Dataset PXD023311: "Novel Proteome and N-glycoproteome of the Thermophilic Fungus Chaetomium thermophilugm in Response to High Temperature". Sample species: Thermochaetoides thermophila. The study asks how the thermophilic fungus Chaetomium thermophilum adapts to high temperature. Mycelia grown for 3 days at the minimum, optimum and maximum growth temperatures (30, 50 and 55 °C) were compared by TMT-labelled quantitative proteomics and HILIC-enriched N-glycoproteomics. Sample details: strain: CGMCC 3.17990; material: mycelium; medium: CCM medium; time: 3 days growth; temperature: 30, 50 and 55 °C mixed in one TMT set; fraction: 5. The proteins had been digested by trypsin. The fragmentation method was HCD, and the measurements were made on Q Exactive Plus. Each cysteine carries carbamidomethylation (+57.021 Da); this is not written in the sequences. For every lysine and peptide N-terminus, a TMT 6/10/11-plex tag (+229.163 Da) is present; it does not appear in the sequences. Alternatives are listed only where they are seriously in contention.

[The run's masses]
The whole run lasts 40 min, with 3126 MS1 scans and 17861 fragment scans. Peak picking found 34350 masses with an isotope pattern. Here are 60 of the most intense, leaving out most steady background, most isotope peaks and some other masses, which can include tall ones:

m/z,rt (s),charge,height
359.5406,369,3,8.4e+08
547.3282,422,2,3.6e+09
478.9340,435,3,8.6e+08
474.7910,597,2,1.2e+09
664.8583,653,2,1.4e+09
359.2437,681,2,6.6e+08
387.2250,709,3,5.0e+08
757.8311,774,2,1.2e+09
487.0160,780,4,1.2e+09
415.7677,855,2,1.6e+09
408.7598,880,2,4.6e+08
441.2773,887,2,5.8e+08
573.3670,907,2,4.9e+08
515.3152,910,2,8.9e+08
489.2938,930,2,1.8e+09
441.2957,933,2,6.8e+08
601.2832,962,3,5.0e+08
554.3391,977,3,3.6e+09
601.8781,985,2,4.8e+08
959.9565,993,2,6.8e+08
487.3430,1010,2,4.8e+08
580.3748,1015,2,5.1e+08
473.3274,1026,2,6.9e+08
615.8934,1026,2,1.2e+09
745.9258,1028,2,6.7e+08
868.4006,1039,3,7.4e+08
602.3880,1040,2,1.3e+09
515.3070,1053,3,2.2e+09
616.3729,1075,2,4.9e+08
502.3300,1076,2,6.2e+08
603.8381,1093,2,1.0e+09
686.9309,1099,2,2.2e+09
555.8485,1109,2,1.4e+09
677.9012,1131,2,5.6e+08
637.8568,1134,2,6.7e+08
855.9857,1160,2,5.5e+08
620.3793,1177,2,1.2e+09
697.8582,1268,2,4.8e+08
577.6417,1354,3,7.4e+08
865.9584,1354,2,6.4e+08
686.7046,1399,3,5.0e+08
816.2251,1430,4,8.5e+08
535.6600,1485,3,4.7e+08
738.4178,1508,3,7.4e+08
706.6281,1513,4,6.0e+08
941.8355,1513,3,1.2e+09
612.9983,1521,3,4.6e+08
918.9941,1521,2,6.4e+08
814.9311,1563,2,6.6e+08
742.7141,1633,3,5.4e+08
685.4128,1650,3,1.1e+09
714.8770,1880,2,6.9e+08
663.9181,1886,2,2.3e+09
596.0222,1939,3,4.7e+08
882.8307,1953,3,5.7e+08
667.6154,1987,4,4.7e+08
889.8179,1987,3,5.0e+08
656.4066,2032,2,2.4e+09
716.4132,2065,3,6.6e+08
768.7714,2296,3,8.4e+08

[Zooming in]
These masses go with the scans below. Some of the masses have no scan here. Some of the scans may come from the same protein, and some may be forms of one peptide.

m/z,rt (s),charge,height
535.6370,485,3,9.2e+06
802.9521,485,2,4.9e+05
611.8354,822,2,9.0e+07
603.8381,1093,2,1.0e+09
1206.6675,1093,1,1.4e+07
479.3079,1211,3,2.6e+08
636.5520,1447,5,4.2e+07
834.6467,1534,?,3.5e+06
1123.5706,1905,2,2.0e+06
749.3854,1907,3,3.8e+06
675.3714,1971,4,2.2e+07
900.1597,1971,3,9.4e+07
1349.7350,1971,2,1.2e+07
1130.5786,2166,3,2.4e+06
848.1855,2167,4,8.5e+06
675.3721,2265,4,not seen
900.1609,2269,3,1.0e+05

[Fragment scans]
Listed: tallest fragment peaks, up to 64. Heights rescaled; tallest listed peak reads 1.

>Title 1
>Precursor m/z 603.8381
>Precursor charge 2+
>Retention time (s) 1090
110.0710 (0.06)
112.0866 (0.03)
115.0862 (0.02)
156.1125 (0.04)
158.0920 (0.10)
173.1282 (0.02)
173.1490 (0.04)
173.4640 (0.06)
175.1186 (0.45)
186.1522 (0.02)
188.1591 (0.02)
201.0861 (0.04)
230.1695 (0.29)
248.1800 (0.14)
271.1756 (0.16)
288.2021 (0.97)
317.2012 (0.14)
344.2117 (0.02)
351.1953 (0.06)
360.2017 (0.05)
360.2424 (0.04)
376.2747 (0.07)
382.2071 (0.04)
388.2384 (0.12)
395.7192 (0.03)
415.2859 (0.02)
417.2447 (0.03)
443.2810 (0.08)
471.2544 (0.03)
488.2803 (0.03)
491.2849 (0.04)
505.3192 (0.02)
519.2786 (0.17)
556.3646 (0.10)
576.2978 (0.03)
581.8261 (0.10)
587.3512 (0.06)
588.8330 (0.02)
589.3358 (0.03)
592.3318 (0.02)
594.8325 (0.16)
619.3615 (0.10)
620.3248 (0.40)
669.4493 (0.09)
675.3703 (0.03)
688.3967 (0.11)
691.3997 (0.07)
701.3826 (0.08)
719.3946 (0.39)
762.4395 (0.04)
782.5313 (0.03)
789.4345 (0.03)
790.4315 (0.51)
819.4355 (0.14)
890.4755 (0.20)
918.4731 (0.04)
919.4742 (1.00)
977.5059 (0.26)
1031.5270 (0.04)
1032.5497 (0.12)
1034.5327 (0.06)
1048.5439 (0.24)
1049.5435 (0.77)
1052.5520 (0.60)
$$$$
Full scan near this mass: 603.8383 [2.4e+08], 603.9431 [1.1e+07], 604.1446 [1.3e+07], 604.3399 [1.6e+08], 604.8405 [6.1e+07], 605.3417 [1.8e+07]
Sequence: SAMTVAELR [0.99]
Protein: Probable alpha/beta-glucosidase agdC (CTHT_0050770, G0SD45, Chaetomium thermophilum)
Peak annotations: Imm-R-NH3 (112.0866), y(1)-NH3 (158.0920), y(1) (175.1186), int AE (201.0861), cleaved tag (230.1695), y(2)-NH3 (271.1756), y(2) (288.2021), b(1) (317.2012), a(2) (360.2424), b(2) (388.2384), y(3) (417.2447), y(4)-NH3 (471.2544), y(4) (488.2803), a(3) (491.2849), b(3) (519.2786), y(5) (587.3512), a(4) (592.3318), precursor-H2O++ (594.8325), b(4) (620.3248), y(6) (688.3967), a(5) (691.3997), b(5)-H2O (701.3826), b(5) (719.3946), a(6) (762.4395), b(6) (790.4315), y(7) (819.4355), y(8) (890.4755), b(7) (919.4742), b(8) (1032.5497)

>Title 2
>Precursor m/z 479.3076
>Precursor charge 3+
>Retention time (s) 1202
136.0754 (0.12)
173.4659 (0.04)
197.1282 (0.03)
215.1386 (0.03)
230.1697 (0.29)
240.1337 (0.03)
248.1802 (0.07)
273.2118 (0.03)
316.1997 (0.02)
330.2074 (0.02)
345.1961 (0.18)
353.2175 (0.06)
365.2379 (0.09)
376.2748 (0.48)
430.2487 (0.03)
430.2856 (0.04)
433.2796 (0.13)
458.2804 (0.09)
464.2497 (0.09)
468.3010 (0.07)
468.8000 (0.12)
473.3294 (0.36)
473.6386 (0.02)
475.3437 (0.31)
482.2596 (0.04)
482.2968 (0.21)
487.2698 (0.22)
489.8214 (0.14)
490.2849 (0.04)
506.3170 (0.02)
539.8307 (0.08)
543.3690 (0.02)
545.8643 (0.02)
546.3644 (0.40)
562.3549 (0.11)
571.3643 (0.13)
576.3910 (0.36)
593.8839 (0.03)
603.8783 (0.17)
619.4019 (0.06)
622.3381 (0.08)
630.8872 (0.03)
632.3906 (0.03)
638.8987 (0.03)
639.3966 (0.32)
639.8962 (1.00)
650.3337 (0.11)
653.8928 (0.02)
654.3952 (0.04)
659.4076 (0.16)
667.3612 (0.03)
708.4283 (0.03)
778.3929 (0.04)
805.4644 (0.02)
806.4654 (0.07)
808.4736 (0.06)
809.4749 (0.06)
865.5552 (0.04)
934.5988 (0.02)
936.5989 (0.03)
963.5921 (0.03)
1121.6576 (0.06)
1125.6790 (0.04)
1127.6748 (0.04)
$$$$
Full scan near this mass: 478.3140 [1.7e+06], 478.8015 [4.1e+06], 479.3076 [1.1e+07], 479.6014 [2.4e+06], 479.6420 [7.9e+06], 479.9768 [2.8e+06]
Sequence: no confident match

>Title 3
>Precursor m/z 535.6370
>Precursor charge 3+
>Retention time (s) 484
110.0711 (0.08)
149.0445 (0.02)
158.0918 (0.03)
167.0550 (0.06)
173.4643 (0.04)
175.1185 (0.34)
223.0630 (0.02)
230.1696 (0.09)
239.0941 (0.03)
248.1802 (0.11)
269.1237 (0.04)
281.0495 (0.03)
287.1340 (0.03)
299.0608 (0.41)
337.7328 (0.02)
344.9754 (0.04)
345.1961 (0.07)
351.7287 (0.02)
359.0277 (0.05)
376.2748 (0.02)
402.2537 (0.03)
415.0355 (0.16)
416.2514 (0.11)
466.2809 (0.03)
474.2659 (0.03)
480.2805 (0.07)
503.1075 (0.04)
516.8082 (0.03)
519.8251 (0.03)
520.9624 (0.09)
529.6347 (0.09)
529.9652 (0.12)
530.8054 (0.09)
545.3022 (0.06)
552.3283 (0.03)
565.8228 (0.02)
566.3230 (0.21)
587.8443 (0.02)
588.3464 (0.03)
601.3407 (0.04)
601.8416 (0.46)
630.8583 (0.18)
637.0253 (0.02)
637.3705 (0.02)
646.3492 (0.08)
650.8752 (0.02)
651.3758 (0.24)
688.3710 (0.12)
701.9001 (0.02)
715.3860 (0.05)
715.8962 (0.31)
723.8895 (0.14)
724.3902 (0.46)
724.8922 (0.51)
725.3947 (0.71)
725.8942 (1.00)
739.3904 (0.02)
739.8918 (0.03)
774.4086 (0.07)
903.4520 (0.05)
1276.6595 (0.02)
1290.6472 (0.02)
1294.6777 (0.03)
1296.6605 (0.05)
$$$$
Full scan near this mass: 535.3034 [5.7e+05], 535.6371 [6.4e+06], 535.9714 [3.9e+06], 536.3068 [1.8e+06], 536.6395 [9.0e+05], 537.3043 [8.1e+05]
Sequence: DKEQTAAVER [0.99]
Protein: D-lactate dehydrogenase (cytochrome) (CTHT_0020690, G0S3E2, Chaetomium thermophilum)
Peak annotations: y(1)-NH3 (158.0918), y(1) (175.1185), cleaved tag (230.1696), y(2)-NH3 (287.1340), b(1) (345.1961), b(2)++ (351.7287), b(3)++ (416.2514), y(4) (474.2659), b(4)++ (480.2805), precursor-H2O+++ (529.6347), precursor-NH3+++ (529.9652), b(5)++ (530.8054), y(5) (545.3022), b(6)++ (566.3230), b(7)++ (601.8416), y(9)++ (630.8583), y(6) (646.3492), b(8)++ (651.3758), b(9)++ (715.8962), y(7) (774.4086), y(8) (903.4520)

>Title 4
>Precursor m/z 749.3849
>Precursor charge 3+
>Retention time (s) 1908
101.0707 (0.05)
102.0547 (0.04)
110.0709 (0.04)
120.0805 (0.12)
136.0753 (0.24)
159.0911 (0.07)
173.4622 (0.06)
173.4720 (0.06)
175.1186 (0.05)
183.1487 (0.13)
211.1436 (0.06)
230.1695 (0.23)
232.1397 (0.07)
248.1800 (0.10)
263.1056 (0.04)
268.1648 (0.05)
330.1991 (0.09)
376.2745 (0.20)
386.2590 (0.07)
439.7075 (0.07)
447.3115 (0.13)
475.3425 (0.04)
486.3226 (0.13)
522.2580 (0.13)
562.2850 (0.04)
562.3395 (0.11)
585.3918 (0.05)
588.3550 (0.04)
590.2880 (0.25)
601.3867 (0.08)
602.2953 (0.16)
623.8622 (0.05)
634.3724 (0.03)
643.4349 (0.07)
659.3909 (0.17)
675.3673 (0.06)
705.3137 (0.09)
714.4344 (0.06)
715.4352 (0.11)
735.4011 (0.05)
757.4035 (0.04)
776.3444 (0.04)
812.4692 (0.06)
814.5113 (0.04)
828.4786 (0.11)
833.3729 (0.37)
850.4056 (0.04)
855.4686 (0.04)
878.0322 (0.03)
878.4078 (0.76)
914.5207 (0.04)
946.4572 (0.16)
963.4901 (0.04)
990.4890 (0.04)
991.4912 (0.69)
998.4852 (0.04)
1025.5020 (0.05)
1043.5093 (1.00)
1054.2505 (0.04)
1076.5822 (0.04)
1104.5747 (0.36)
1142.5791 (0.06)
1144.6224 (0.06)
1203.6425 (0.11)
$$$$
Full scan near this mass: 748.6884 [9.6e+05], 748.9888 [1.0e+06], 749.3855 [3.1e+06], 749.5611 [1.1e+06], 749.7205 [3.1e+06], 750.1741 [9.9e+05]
Sequence: EQDFELLVPLGADGTAEGR [0.99]
Protein: Probable alpha/beta-glucosidase agdC (CTHT_0050770, G0SD45, Chaetomium thermophilum)
Peak annotations: Imm-Q (101.0707), Imm-E (102.0547), Imm-F (120.0805), y(1) (175.1186), int PL-CO (183.1487), int PL (211.1436), cleaved tag (230.1695), y(2) (232.1397), int PLG (268.1648), y(11)++ (522.2580), y(6) (590.2880), b(3) (602.2953), y(7) (705.3137), y(8) (776.3444), y(9) (833.3729), b(5) (878.4078), y(10) (946.4572), a(6) (963.4901), b(6) (991.4912), y(11)-H2O (1025.5020), y(11) (1043.5093), a(7) (1076.5822), b(7) (1104.5747), y(12) (1142.5791), b(8) (1203.6425)

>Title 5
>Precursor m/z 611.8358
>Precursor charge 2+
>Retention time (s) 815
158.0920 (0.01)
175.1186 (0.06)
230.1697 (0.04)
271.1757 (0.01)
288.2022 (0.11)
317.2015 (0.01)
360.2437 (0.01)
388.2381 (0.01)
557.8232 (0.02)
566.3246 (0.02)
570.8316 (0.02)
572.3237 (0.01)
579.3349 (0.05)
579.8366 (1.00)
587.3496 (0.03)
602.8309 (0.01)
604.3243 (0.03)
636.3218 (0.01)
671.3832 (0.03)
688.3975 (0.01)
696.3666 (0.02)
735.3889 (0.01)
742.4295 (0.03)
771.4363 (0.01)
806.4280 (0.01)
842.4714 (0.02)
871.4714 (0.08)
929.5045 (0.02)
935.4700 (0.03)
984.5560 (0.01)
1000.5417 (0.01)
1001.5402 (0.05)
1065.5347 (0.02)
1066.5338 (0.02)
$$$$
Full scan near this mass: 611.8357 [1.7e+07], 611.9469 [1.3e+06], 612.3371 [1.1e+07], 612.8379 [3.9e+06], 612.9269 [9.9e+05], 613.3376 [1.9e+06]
Against scan 1, this peptide measures about 16.00 Da heavier. Shared peaks include scan 1's b(1), b(2), y(1), y(2), y(5) and y(6). Shifted by that mass: that scan's b(4) to 636.3218, b(5) to 735.3889, b(6) to 806.4280, b(7) to 935.4700.
Sequence: SAM[Oxidation]TVAELR [0.99]
Protein: Probable alpha/beta-glucosidase agdC (CTHT_0050770, G0SD45, Chaetomium thermophilum)
Peak annotations: y(1)-NH3 (158.0920), y(1) (175.1186), cleaved tag (230.1697), y(2)-NH3 (271.1757), y(2) (288.2022), b(1) (317.2015), a(2) (360.2437), b(2) (388.2381), b(4)-CH4SO (572.3237), precursor-CH4SO++ (579.8366), y(5) (587.3496), precursor-H2O++ (602.8309), b(4) (636.3218), y(6) (688.3975), b(5) (735.3889), b(6)-CH4SO (742.4295), y(7)-CH4SO (771.4363), b(6) (806.4280), y(8)-CH4SO (842.4714), b(7)-CH4SO (871.4714), b(7) (935.4700), b(8)-CH4SO (984.5560)

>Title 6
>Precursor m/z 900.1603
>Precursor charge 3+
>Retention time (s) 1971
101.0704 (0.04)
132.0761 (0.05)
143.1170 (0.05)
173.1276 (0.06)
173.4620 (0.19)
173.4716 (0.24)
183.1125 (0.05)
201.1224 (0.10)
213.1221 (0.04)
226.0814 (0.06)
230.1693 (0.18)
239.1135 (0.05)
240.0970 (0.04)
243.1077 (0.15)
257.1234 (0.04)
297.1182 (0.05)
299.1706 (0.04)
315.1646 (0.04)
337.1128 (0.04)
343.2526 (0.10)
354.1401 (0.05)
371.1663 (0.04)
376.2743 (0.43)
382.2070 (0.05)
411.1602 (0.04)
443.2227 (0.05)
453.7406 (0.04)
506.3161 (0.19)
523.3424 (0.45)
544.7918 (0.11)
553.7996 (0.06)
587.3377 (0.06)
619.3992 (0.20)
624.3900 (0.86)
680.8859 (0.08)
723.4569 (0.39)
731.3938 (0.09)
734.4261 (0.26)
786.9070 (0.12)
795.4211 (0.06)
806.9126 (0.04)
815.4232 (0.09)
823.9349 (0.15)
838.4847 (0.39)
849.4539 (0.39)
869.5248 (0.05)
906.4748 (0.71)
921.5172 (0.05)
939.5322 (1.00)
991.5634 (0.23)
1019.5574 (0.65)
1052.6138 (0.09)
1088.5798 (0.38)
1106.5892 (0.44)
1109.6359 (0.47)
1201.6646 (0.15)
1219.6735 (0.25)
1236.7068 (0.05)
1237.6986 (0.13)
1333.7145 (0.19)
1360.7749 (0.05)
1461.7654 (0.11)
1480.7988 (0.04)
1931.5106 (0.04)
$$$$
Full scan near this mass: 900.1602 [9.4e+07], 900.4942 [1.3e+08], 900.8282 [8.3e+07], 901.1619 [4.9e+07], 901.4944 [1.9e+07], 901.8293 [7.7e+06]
Sequence: LYLDDGISLNQQGITDVTFK [0.99]
Protein: Probable alpha/beta-glucosidase agdC (CTHT_0050770, G0SD45, Chaetomium thermophilum)
Peak annotations: Imm-Q (101.0704), int IS-CO (173.1276), int IS-H2O (183.1125), int IS (201.1224), cleaved tag (230.1693), int NQ (243.1077), int QQ (257.1234), int QGI (299.1706), int SLN (315.1646), b(1) (343.2526), int NQQ (371.1663), y(1) (376.2743), int SLNQ (443.2227), b(2) (506.3161), y(2) (523.3424), b(3) (619.3992), y(3) (624.3900), y(4) (723.4569), y(11)-H2O++ (731.3938), b(4) (734.4261), y(5) (838.4847), b(5) (849.4539), b(6) (906.4748), y(6)-H2O (921.5172), y(6) (939.5322), a(7) (991.5634), b(7) (1019.5574), y(7) (1052.6138), b(8)-H2O (1088.5798), b(8) (1106.5892), y(8) (1109.6359), b(9)-H2O (1201.6646), b(9) (1219.6735), y(9) (1237.6986), b(10) (1333.7145), b(11) (1461.7654)

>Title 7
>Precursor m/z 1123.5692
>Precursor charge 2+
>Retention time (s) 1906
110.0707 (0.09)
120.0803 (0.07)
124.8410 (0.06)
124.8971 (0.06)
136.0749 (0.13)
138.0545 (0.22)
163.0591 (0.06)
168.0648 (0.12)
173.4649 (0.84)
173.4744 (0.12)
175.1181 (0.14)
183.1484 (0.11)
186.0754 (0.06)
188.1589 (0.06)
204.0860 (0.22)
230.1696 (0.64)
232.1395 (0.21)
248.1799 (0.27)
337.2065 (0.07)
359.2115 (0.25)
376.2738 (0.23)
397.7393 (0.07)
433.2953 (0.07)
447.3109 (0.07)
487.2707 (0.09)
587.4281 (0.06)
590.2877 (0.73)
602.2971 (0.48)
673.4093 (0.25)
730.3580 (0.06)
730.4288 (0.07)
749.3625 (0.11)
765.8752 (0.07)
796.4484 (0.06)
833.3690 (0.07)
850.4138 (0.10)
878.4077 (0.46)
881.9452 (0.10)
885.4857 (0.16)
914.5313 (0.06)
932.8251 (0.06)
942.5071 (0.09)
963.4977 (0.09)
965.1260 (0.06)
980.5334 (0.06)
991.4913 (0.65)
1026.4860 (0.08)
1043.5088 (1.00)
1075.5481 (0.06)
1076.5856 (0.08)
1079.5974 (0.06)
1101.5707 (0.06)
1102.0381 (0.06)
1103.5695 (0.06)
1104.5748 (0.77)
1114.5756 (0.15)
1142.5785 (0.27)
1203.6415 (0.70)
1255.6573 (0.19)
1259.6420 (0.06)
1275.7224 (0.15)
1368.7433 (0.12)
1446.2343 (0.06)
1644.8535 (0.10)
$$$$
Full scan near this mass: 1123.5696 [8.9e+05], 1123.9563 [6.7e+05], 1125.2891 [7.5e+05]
The same neutral mass as scan 4, at another charge and at about the same time. Recurring here: that scan's b(7), b(8), y(1), y(2), y(6), y(9), y(11) and y(12).
Sequence: EQDFELLVPLGADGTAEGR [0.90]
Protein: Probable alpha/beta-glucosidase agdC (CTHT_0050770, G0SD45, Chaetomium thermophilum)
Peak annotations: Imm-F (120.0803), y(1) (175.1181), cleaved tag (230.1696), y(2) (232.1395), b(1) (359.2115), b(2) (487.2707), y(6) (590.2877), b(3) (602.2971), b(4) (749.3625), y(9) (833.3690), a(5) (850.4138), b(5) (878.4077), a(6) (963.4977), b(6) (991.4913), y(11)-NH3 (1026.4860), y(11) (1043.5088), a(7) (1076.5856), b(7) (1104.5748), precursor-H2O++ (1114.5756), y(12) (1142.5785), b(8) (1203.6415), y(13) (1255.6573), y(14) (1368.7433), y(16) (1644.8535)

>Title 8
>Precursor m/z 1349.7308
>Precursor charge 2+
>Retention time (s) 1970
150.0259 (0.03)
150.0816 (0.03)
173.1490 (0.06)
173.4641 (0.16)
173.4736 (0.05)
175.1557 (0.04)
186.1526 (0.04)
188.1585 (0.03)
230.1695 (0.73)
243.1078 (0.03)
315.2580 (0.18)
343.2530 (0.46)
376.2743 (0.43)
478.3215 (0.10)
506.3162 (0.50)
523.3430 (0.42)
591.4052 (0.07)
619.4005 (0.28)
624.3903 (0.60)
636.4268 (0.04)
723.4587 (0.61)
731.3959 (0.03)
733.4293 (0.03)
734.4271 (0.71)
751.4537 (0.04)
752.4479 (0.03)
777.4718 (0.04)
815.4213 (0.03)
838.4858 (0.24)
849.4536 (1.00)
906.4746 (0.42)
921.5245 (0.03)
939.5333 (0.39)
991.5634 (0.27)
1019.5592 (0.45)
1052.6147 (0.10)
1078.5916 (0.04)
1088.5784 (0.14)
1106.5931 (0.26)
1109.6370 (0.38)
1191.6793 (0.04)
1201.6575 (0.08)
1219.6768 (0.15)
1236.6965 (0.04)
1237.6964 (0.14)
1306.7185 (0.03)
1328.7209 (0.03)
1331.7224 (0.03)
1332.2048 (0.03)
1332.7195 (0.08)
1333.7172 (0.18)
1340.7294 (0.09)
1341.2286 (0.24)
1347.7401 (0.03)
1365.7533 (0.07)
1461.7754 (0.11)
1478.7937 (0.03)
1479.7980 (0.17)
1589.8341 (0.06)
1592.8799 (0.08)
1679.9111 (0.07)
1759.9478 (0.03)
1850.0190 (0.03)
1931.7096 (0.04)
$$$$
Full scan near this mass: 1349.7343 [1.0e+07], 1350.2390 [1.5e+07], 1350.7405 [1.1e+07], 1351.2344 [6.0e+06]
The same neutral mass as scan 6, in a different charge state and at about the same time. Recurring here: scan 6's y(2), y(3), y(4), y(5), y(6), y(7), y(8) and y(9).
Sequence: LYLDDGISLNQQGITDVTFK [0.99]
Protein: Probable alpha/beta-glucosidase agdC (CTHT_0050770, G0SD45, Chaetomium thermophilum)
Peak annotations: cleaved tag (230.1695), int NQ (243.1078), a(1) (315.2580), b(1) (343.2530), y(1) (376.2743), a(2) (478.3215), b(2) (506.3162), y(2) (523.3430), a(3) (591.4052), b(3) (619.4005), y(3) (624.3903), y(4) (723.4587), y(11)-H2O++ (731.3959), b(4) (734.4271), y(5) (838.4858), b(5) (849.4536), b(6) (906.4746), y(6)-H2O (921.5245), y(6) (939.5333), a(7) (991.5634), b(7) (1019.5592), y(7) (1052.6147), a(8) (1078.5916), b(8)-H2O (1088.5784), b(8) (1106.5931), y(8) (1109.6370), a(9) (1191.6793), b(9)-H2O (1201.6575), b(9) (1219.6768), y(9) (1237.6964), b(10) (1333.7172), precursor-H2O++ (1340.7294), precursor-NH3++ (1341.2286), y(10)-H2O (1347.7401), y(10) (1365.7533), b(11) (1461.7754), y(11) (1479.7980), b(12) (1589.8341), y(12) (1592.8799), y(13) (1679.9111), b(14) (1759.9478), y(15) (1850.0190)

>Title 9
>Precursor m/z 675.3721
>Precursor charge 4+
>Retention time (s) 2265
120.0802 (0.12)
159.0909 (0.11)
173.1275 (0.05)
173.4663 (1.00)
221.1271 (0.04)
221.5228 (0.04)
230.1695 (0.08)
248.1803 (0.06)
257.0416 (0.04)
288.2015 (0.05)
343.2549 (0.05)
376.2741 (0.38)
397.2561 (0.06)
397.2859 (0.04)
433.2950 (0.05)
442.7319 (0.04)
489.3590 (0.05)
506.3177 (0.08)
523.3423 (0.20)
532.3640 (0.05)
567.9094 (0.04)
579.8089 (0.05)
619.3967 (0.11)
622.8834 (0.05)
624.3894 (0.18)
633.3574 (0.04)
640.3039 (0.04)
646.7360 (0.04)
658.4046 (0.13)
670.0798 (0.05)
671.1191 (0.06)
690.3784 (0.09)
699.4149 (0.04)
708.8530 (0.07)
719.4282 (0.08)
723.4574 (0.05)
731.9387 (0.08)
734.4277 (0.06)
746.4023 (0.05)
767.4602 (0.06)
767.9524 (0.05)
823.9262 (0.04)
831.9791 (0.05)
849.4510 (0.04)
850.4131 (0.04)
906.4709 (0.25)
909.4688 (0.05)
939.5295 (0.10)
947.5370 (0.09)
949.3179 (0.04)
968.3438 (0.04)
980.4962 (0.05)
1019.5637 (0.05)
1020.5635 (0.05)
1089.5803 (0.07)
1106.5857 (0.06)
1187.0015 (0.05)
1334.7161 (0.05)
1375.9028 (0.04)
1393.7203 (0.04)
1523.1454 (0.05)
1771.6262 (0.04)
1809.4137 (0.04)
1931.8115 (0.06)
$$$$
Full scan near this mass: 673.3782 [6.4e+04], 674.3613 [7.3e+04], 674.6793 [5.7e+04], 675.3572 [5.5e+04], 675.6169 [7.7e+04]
Same neutral mass as scan 6, at another charge, but 5 min later. Shared peaks include scan 6's b(6), b(7), b(8), y(1), y(2), y(3), y(4) and y(6).
Sequence: LYLDDGISLNQQGITDVTFK [0.99]
Protein: Probable alpha/beta-glucosidase agdC (CTHT_0050770, G0SD45, Chaetomium thermophilum)
Peak annotations: Imm-F (120.0802), cleaved tag (230.1695), b(1) (343.2549), y(1) (376.2741), b(2) (506.3177), y(2) (523.3423), b(3) (619.3967), y(3) (624.3894), precursor-NH3++++ (671.1191), y(4) (723.4574), b(4) (734.4277), b(5) (849.4510), b(6) (906.4709), y(6) (939.5295), b(7) (1019.5637), b(7) iso1 (1020.5635), b(8) (1106.5857)

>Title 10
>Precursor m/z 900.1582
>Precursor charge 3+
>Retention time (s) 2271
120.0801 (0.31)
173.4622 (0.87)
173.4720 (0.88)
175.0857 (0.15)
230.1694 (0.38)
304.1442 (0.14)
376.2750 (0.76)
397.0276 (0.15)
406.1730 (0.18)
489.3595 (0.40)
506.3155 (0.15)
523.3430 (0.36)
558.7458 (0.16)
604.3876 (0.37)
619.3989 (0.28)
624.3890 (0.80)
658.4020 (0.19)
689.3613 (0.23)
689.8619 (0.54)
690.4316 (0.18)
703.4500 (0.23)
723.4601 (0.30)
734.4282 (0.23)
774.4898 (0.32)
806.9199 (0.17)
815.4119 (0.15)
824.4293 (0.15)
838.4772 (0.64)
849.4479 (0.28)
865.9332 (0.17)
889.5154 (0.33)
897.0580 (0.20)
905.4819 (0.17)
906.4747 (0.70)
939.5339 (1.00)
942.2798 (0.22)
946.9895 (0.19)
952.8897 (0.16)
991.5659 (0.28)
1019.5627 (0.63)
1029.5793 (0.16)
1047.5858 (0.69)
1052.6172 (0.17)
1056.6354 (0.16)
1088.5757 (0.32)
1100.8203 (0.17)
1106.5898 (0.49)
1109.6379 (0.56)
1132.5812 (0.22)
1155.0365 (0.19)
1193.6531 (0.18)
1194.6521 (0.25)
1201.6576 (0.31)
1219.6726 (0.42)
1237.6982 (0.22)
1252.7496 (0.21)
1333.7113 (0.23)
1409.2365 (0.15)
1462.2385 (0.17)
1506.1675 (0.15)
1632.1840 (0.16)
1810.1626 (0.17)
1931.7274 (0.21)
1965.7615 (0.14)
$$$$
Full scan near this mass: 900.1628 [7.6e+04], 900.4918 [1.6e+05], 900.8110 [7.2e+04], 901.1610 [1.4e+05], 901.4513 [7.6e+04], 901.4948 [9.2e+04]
The same neutral mass as scan 8, at another charge, but 5 min later. Recurring here: scan 8's y(2), y(3), y(4), y(5), y(6), y(7), y(8) and y(9).
Sequence: LYLDDGISLNQQGITDVTFK [0.99]
Protein: Probable alpha/beta-glucosidase agdC (CTHT_0050770, G0SD45, Chaetomium thermophilum)
Peak annotations: Imm-F (120.0801), cleaved tag (230.1694), y(1) (376.2750), b(2) (506.3155), y(2) (523.3430), b(3) (619.3989), y(3) (624.3890), y(4) (723.4601), b(4) (734.4282), y(5) (838.4772), b(5) (849.4479), b(6) (906.4747), y(6) (939.5339), a(7) (991.5659), b(7) (1019.5627), y(7) (1052.6172), b(8)-H2O (1088.5757), b(8) (1106.5898), y(8) (1109.6379), b(9)-H2O (1201.6576), b(9) (1219.6726), y(9) (1237.6982), b(10) (1333.7113)

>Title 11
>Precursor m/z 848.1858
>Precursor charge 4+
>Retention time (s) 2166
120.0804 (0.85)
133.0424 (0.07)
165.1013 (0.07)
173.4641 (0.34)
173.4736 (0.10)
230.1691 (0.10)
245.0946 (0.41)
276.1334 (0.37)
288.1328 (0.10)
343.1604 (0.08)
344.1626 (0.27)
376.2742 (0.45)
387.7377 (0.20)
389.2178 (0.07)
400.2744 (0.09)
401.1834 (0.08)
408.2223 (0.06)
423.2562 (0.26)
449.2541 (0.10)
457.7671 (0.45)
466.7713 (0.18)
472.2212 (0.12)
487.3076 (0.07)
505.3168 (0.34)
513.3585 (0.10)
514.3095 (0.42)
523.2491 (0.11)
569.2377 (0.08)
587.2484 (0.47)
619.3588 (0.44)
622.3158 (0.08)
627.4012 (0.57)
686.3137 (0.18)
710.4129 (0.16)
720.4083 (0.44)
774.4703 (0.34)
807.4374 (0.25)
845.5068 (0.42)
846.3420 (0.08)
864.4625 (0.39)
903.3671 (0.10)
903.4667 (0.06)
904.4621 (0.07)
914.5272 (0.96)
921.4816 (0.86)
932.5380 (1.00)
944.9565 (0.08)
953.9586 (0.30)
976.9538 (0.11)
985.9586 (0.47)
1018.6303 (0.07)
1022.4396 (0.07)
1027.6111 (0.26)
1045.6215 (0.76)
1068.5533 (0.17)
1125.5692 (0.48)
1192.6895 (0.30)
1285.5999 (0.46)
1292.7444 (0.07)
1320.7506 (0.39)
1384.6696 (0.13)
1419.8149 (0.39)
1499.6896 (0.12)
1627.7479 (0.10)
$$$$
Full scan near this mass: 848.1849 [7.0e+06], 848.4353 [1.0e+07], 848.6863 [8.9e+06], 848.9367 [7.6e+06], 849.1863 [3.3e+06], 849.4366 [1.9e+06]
Sequence: GILNFASIFQVPM[Oxidation]VGADVCGFGGSTNEK [0.99]
Protein: Probable alpha/beta-glucosidase agdC (CTHT_0050770, G0SD45, Chaetomium thermophilum)
Peak annotations: Imm-F (120.0804), Imm-C(cam) (133.0424), cleaved tag (230.1691), int PM[Oxidation] (245.0946), int FQ (276.1334), int VGAD (343.1604), int VPM[Oxidation] (344.1626), y(1) (376.2742), int IFQ (389.2178), b(2) (400.2744), int PM[Oxidation]VG (401.1834), int QVPM[Oxidation] (472.2212), y(2)-H2O (487.3076), y(2) (505.3168), b(3) (513.3585), int PM[Oxidation]VGAD (587.2484), y(3) (619.3588), b(4) (627.4012), y(4) (720.4083), b(5) (774.4703), y(5) (807.4374), b(6) (845.5068), y(6) (864.4625), y(7)-H2O (903.4667), y(7)-NH3 (904.4621), b(7)-H2O (914.5272), y(7) (921.4816), b(7) (932.5380), y(17)-CH4SO++ (953.9586), y(17)-H2O++ (976.9538), y(17)++ (985.9586), b(8)-H2O (1027.6111), b(8) (1045.6215), y(8) (1068.5533), y(9) (1125.5692), b(9) (1192.6895), y(10) (1285.5999), a(10) (1292.7444), b(10) (1320.7506), y(11) (1384.6696), b(11) (1419.8149), y(12) (1499.6896), y(14) (1627.7479)

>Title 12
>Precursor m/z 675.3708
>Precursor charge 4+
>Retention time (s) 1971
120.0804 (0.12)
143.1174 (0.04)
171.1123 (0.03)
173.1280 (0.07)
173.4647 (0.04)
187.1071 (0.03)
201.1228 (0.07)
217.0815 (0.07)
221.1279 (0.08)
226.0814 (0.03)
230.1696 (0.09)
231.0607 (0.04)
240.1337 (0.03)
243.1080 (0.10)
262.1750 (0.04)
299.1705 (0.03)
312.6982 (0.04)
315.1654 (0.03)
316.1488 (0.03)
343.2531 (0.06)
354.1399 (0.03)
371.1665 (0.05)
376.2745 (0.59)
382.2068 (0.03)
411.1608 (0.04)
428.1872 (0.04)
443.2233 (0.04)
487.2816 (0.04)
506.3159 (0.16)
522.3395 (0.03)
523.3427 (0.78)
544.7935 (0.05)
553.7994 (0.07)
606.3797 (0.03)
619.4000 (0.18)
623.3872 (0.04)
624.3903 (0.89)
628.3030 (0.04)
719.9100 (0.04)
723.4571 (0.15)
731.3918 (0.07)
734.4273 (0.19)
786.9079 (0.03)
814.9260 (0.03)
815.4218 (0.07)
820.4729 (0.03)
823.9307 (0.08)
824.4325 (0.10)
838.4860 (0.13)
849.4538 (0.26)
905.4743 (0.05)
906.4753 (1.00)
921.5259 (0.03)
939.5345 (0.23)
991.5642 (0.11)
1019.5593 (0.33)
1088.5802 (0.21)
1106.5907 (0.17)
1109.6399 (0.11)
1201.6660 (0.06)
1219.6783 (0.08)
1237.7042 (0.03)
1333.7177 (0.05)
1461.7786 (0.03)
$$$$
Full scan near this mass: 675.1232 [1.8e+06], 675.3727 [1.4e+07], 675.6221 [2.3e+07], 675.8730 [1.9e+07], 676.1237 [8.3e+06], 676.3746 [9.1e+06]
Same neutral mass as scan 10, in a different charge state, but 5 min earlier. Shared peaks include scan 10's y(1), y(2), y(3), y(4), y(5), y(6), y(8) and y(9).
Sequence: LYLDDGISLNQQGITDVTFK [0.99]
Protein: Probable alpha/beta-glucosidase agdC (CTHT_0050770, G0SD45, Chaetomium thermophilum)
Peak annotations: Imm-F (120.0804), int GI-CO (143.1174), int GI (171.1123), int IS-CO (173.1280), int IS (201.1228), int TD (217.0815), cleaved tag (230.1696), int DD (231.0607), int NQ (243.1080), y(2)++ (262.1750), int QGI (299.1705), y(3)++ (312.6982), int SLN (315.1654), int TDV (316.1488), b(1) (343.2531), int NQQ (371.1665), y(1) (376.2745), int NQQG (428.1872), int SLNQ (443.2233), b(2) (506.3159), y(2) (523.3427), y(3)-H2O (606.3797), b(3) (619.4000), y(3) (624.3903), y(4) (723.4571), y(11)-H2O++ (731.3918), b(4) (734.4273), y(5)-H2O (820.4729), y(5) (838.4860), b(5) (849.4538), b(6) (906.4753), y(6)-H2O (921.5259), y(6) (939.5345), a(7) (991.5642), b(7) (1019.5593), b(8)-H2O (1088.5802), b(8) (1106.5907), y(8) (1109.6399), b(9)-H2O (1201.6660), b(9) (1219.6783), y(9) (1237.7042), b(10) (1333.7177), b(11) (1461.7786)

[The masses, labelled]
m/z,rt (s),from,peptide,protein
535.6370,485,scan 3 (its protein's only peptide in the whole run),DKEQTAAVER,D-lactate dehydrogenase (cytochrome) (G0S3E2) (rests on one peptide)
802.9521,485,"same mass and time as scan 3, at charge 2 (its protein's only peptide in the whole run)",DKEQTAAVER,D-lactate dehydrogenase (cytochrome) (G0S3E2) (rests on one peptide)
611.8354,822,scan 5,SAM[Oxidation]TVAELR,Probable alpha/beta-glucosidase agdC (G0SD45)
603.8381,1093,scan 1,SAMTVAELR,Probable alpha/beta-glucosidase agdC (G0SD45)
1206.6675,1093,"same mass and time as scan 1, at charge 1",SAMTVAELR,Probable alpha/beta-glucosidase agdC (G0SD45)
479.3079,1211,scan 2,unknown,-
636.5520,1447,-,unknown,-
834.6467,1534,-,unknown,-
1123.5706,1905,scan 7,EQDFELLVPLGADGTAEGR,Probable alpha/beta-glucosidase agdC (G0SD45)
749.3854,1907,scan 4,EQDFELLVPLGADGTAEGR,Probable alpha/beta-glucosidase agdC (G0SD45)
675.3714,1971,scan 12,LYLDDGISLNQQGITDVTFK,Probable alpha/beta-glucosidase agdC (G0SD45)
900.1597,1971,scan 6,LYLDDGISLNQQGITDVTFK,Probable alpha/beta-glucosidase agdC (G0SD45)
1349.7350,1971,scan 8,LYLDDGISLNQQGITDVTFK,Probable alpha/beta-glucosidase agdC (G0SD45)
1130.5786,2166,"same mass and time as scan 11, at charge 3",GILNFASIFQVPM[Oxidation]VGADVCGFGGSTNEK,Probable alpha/beta-glucosidase agdC (G0SD45)
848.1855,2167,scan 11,GILNFASIFQVPM[Oxidation]VGADVCGFGGSTNEK,Probable alpha/beta-glucosidase agdC (G0SD45)
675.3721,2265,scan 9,LYLDDGISLNQQGITDVTFK,Probable alpha/beta-glucosidase agdC (G0SD45)
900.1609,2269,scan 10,LYLDDGISLNQQGITDVTFK,Probable alpha/beta-glucosidase agdC (G0SD45)

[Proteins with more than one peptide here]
- Scans 1, 4, 5, 6, 7, 8, 9, 10, 11 and 12: 4 peptides of Probable alpha/beta-glucosidase agdC (CTHT_0050770, G0SD45, Chaetomium thermophilum). These scans cover residues 634-661 and 819-866 of its 926 residues.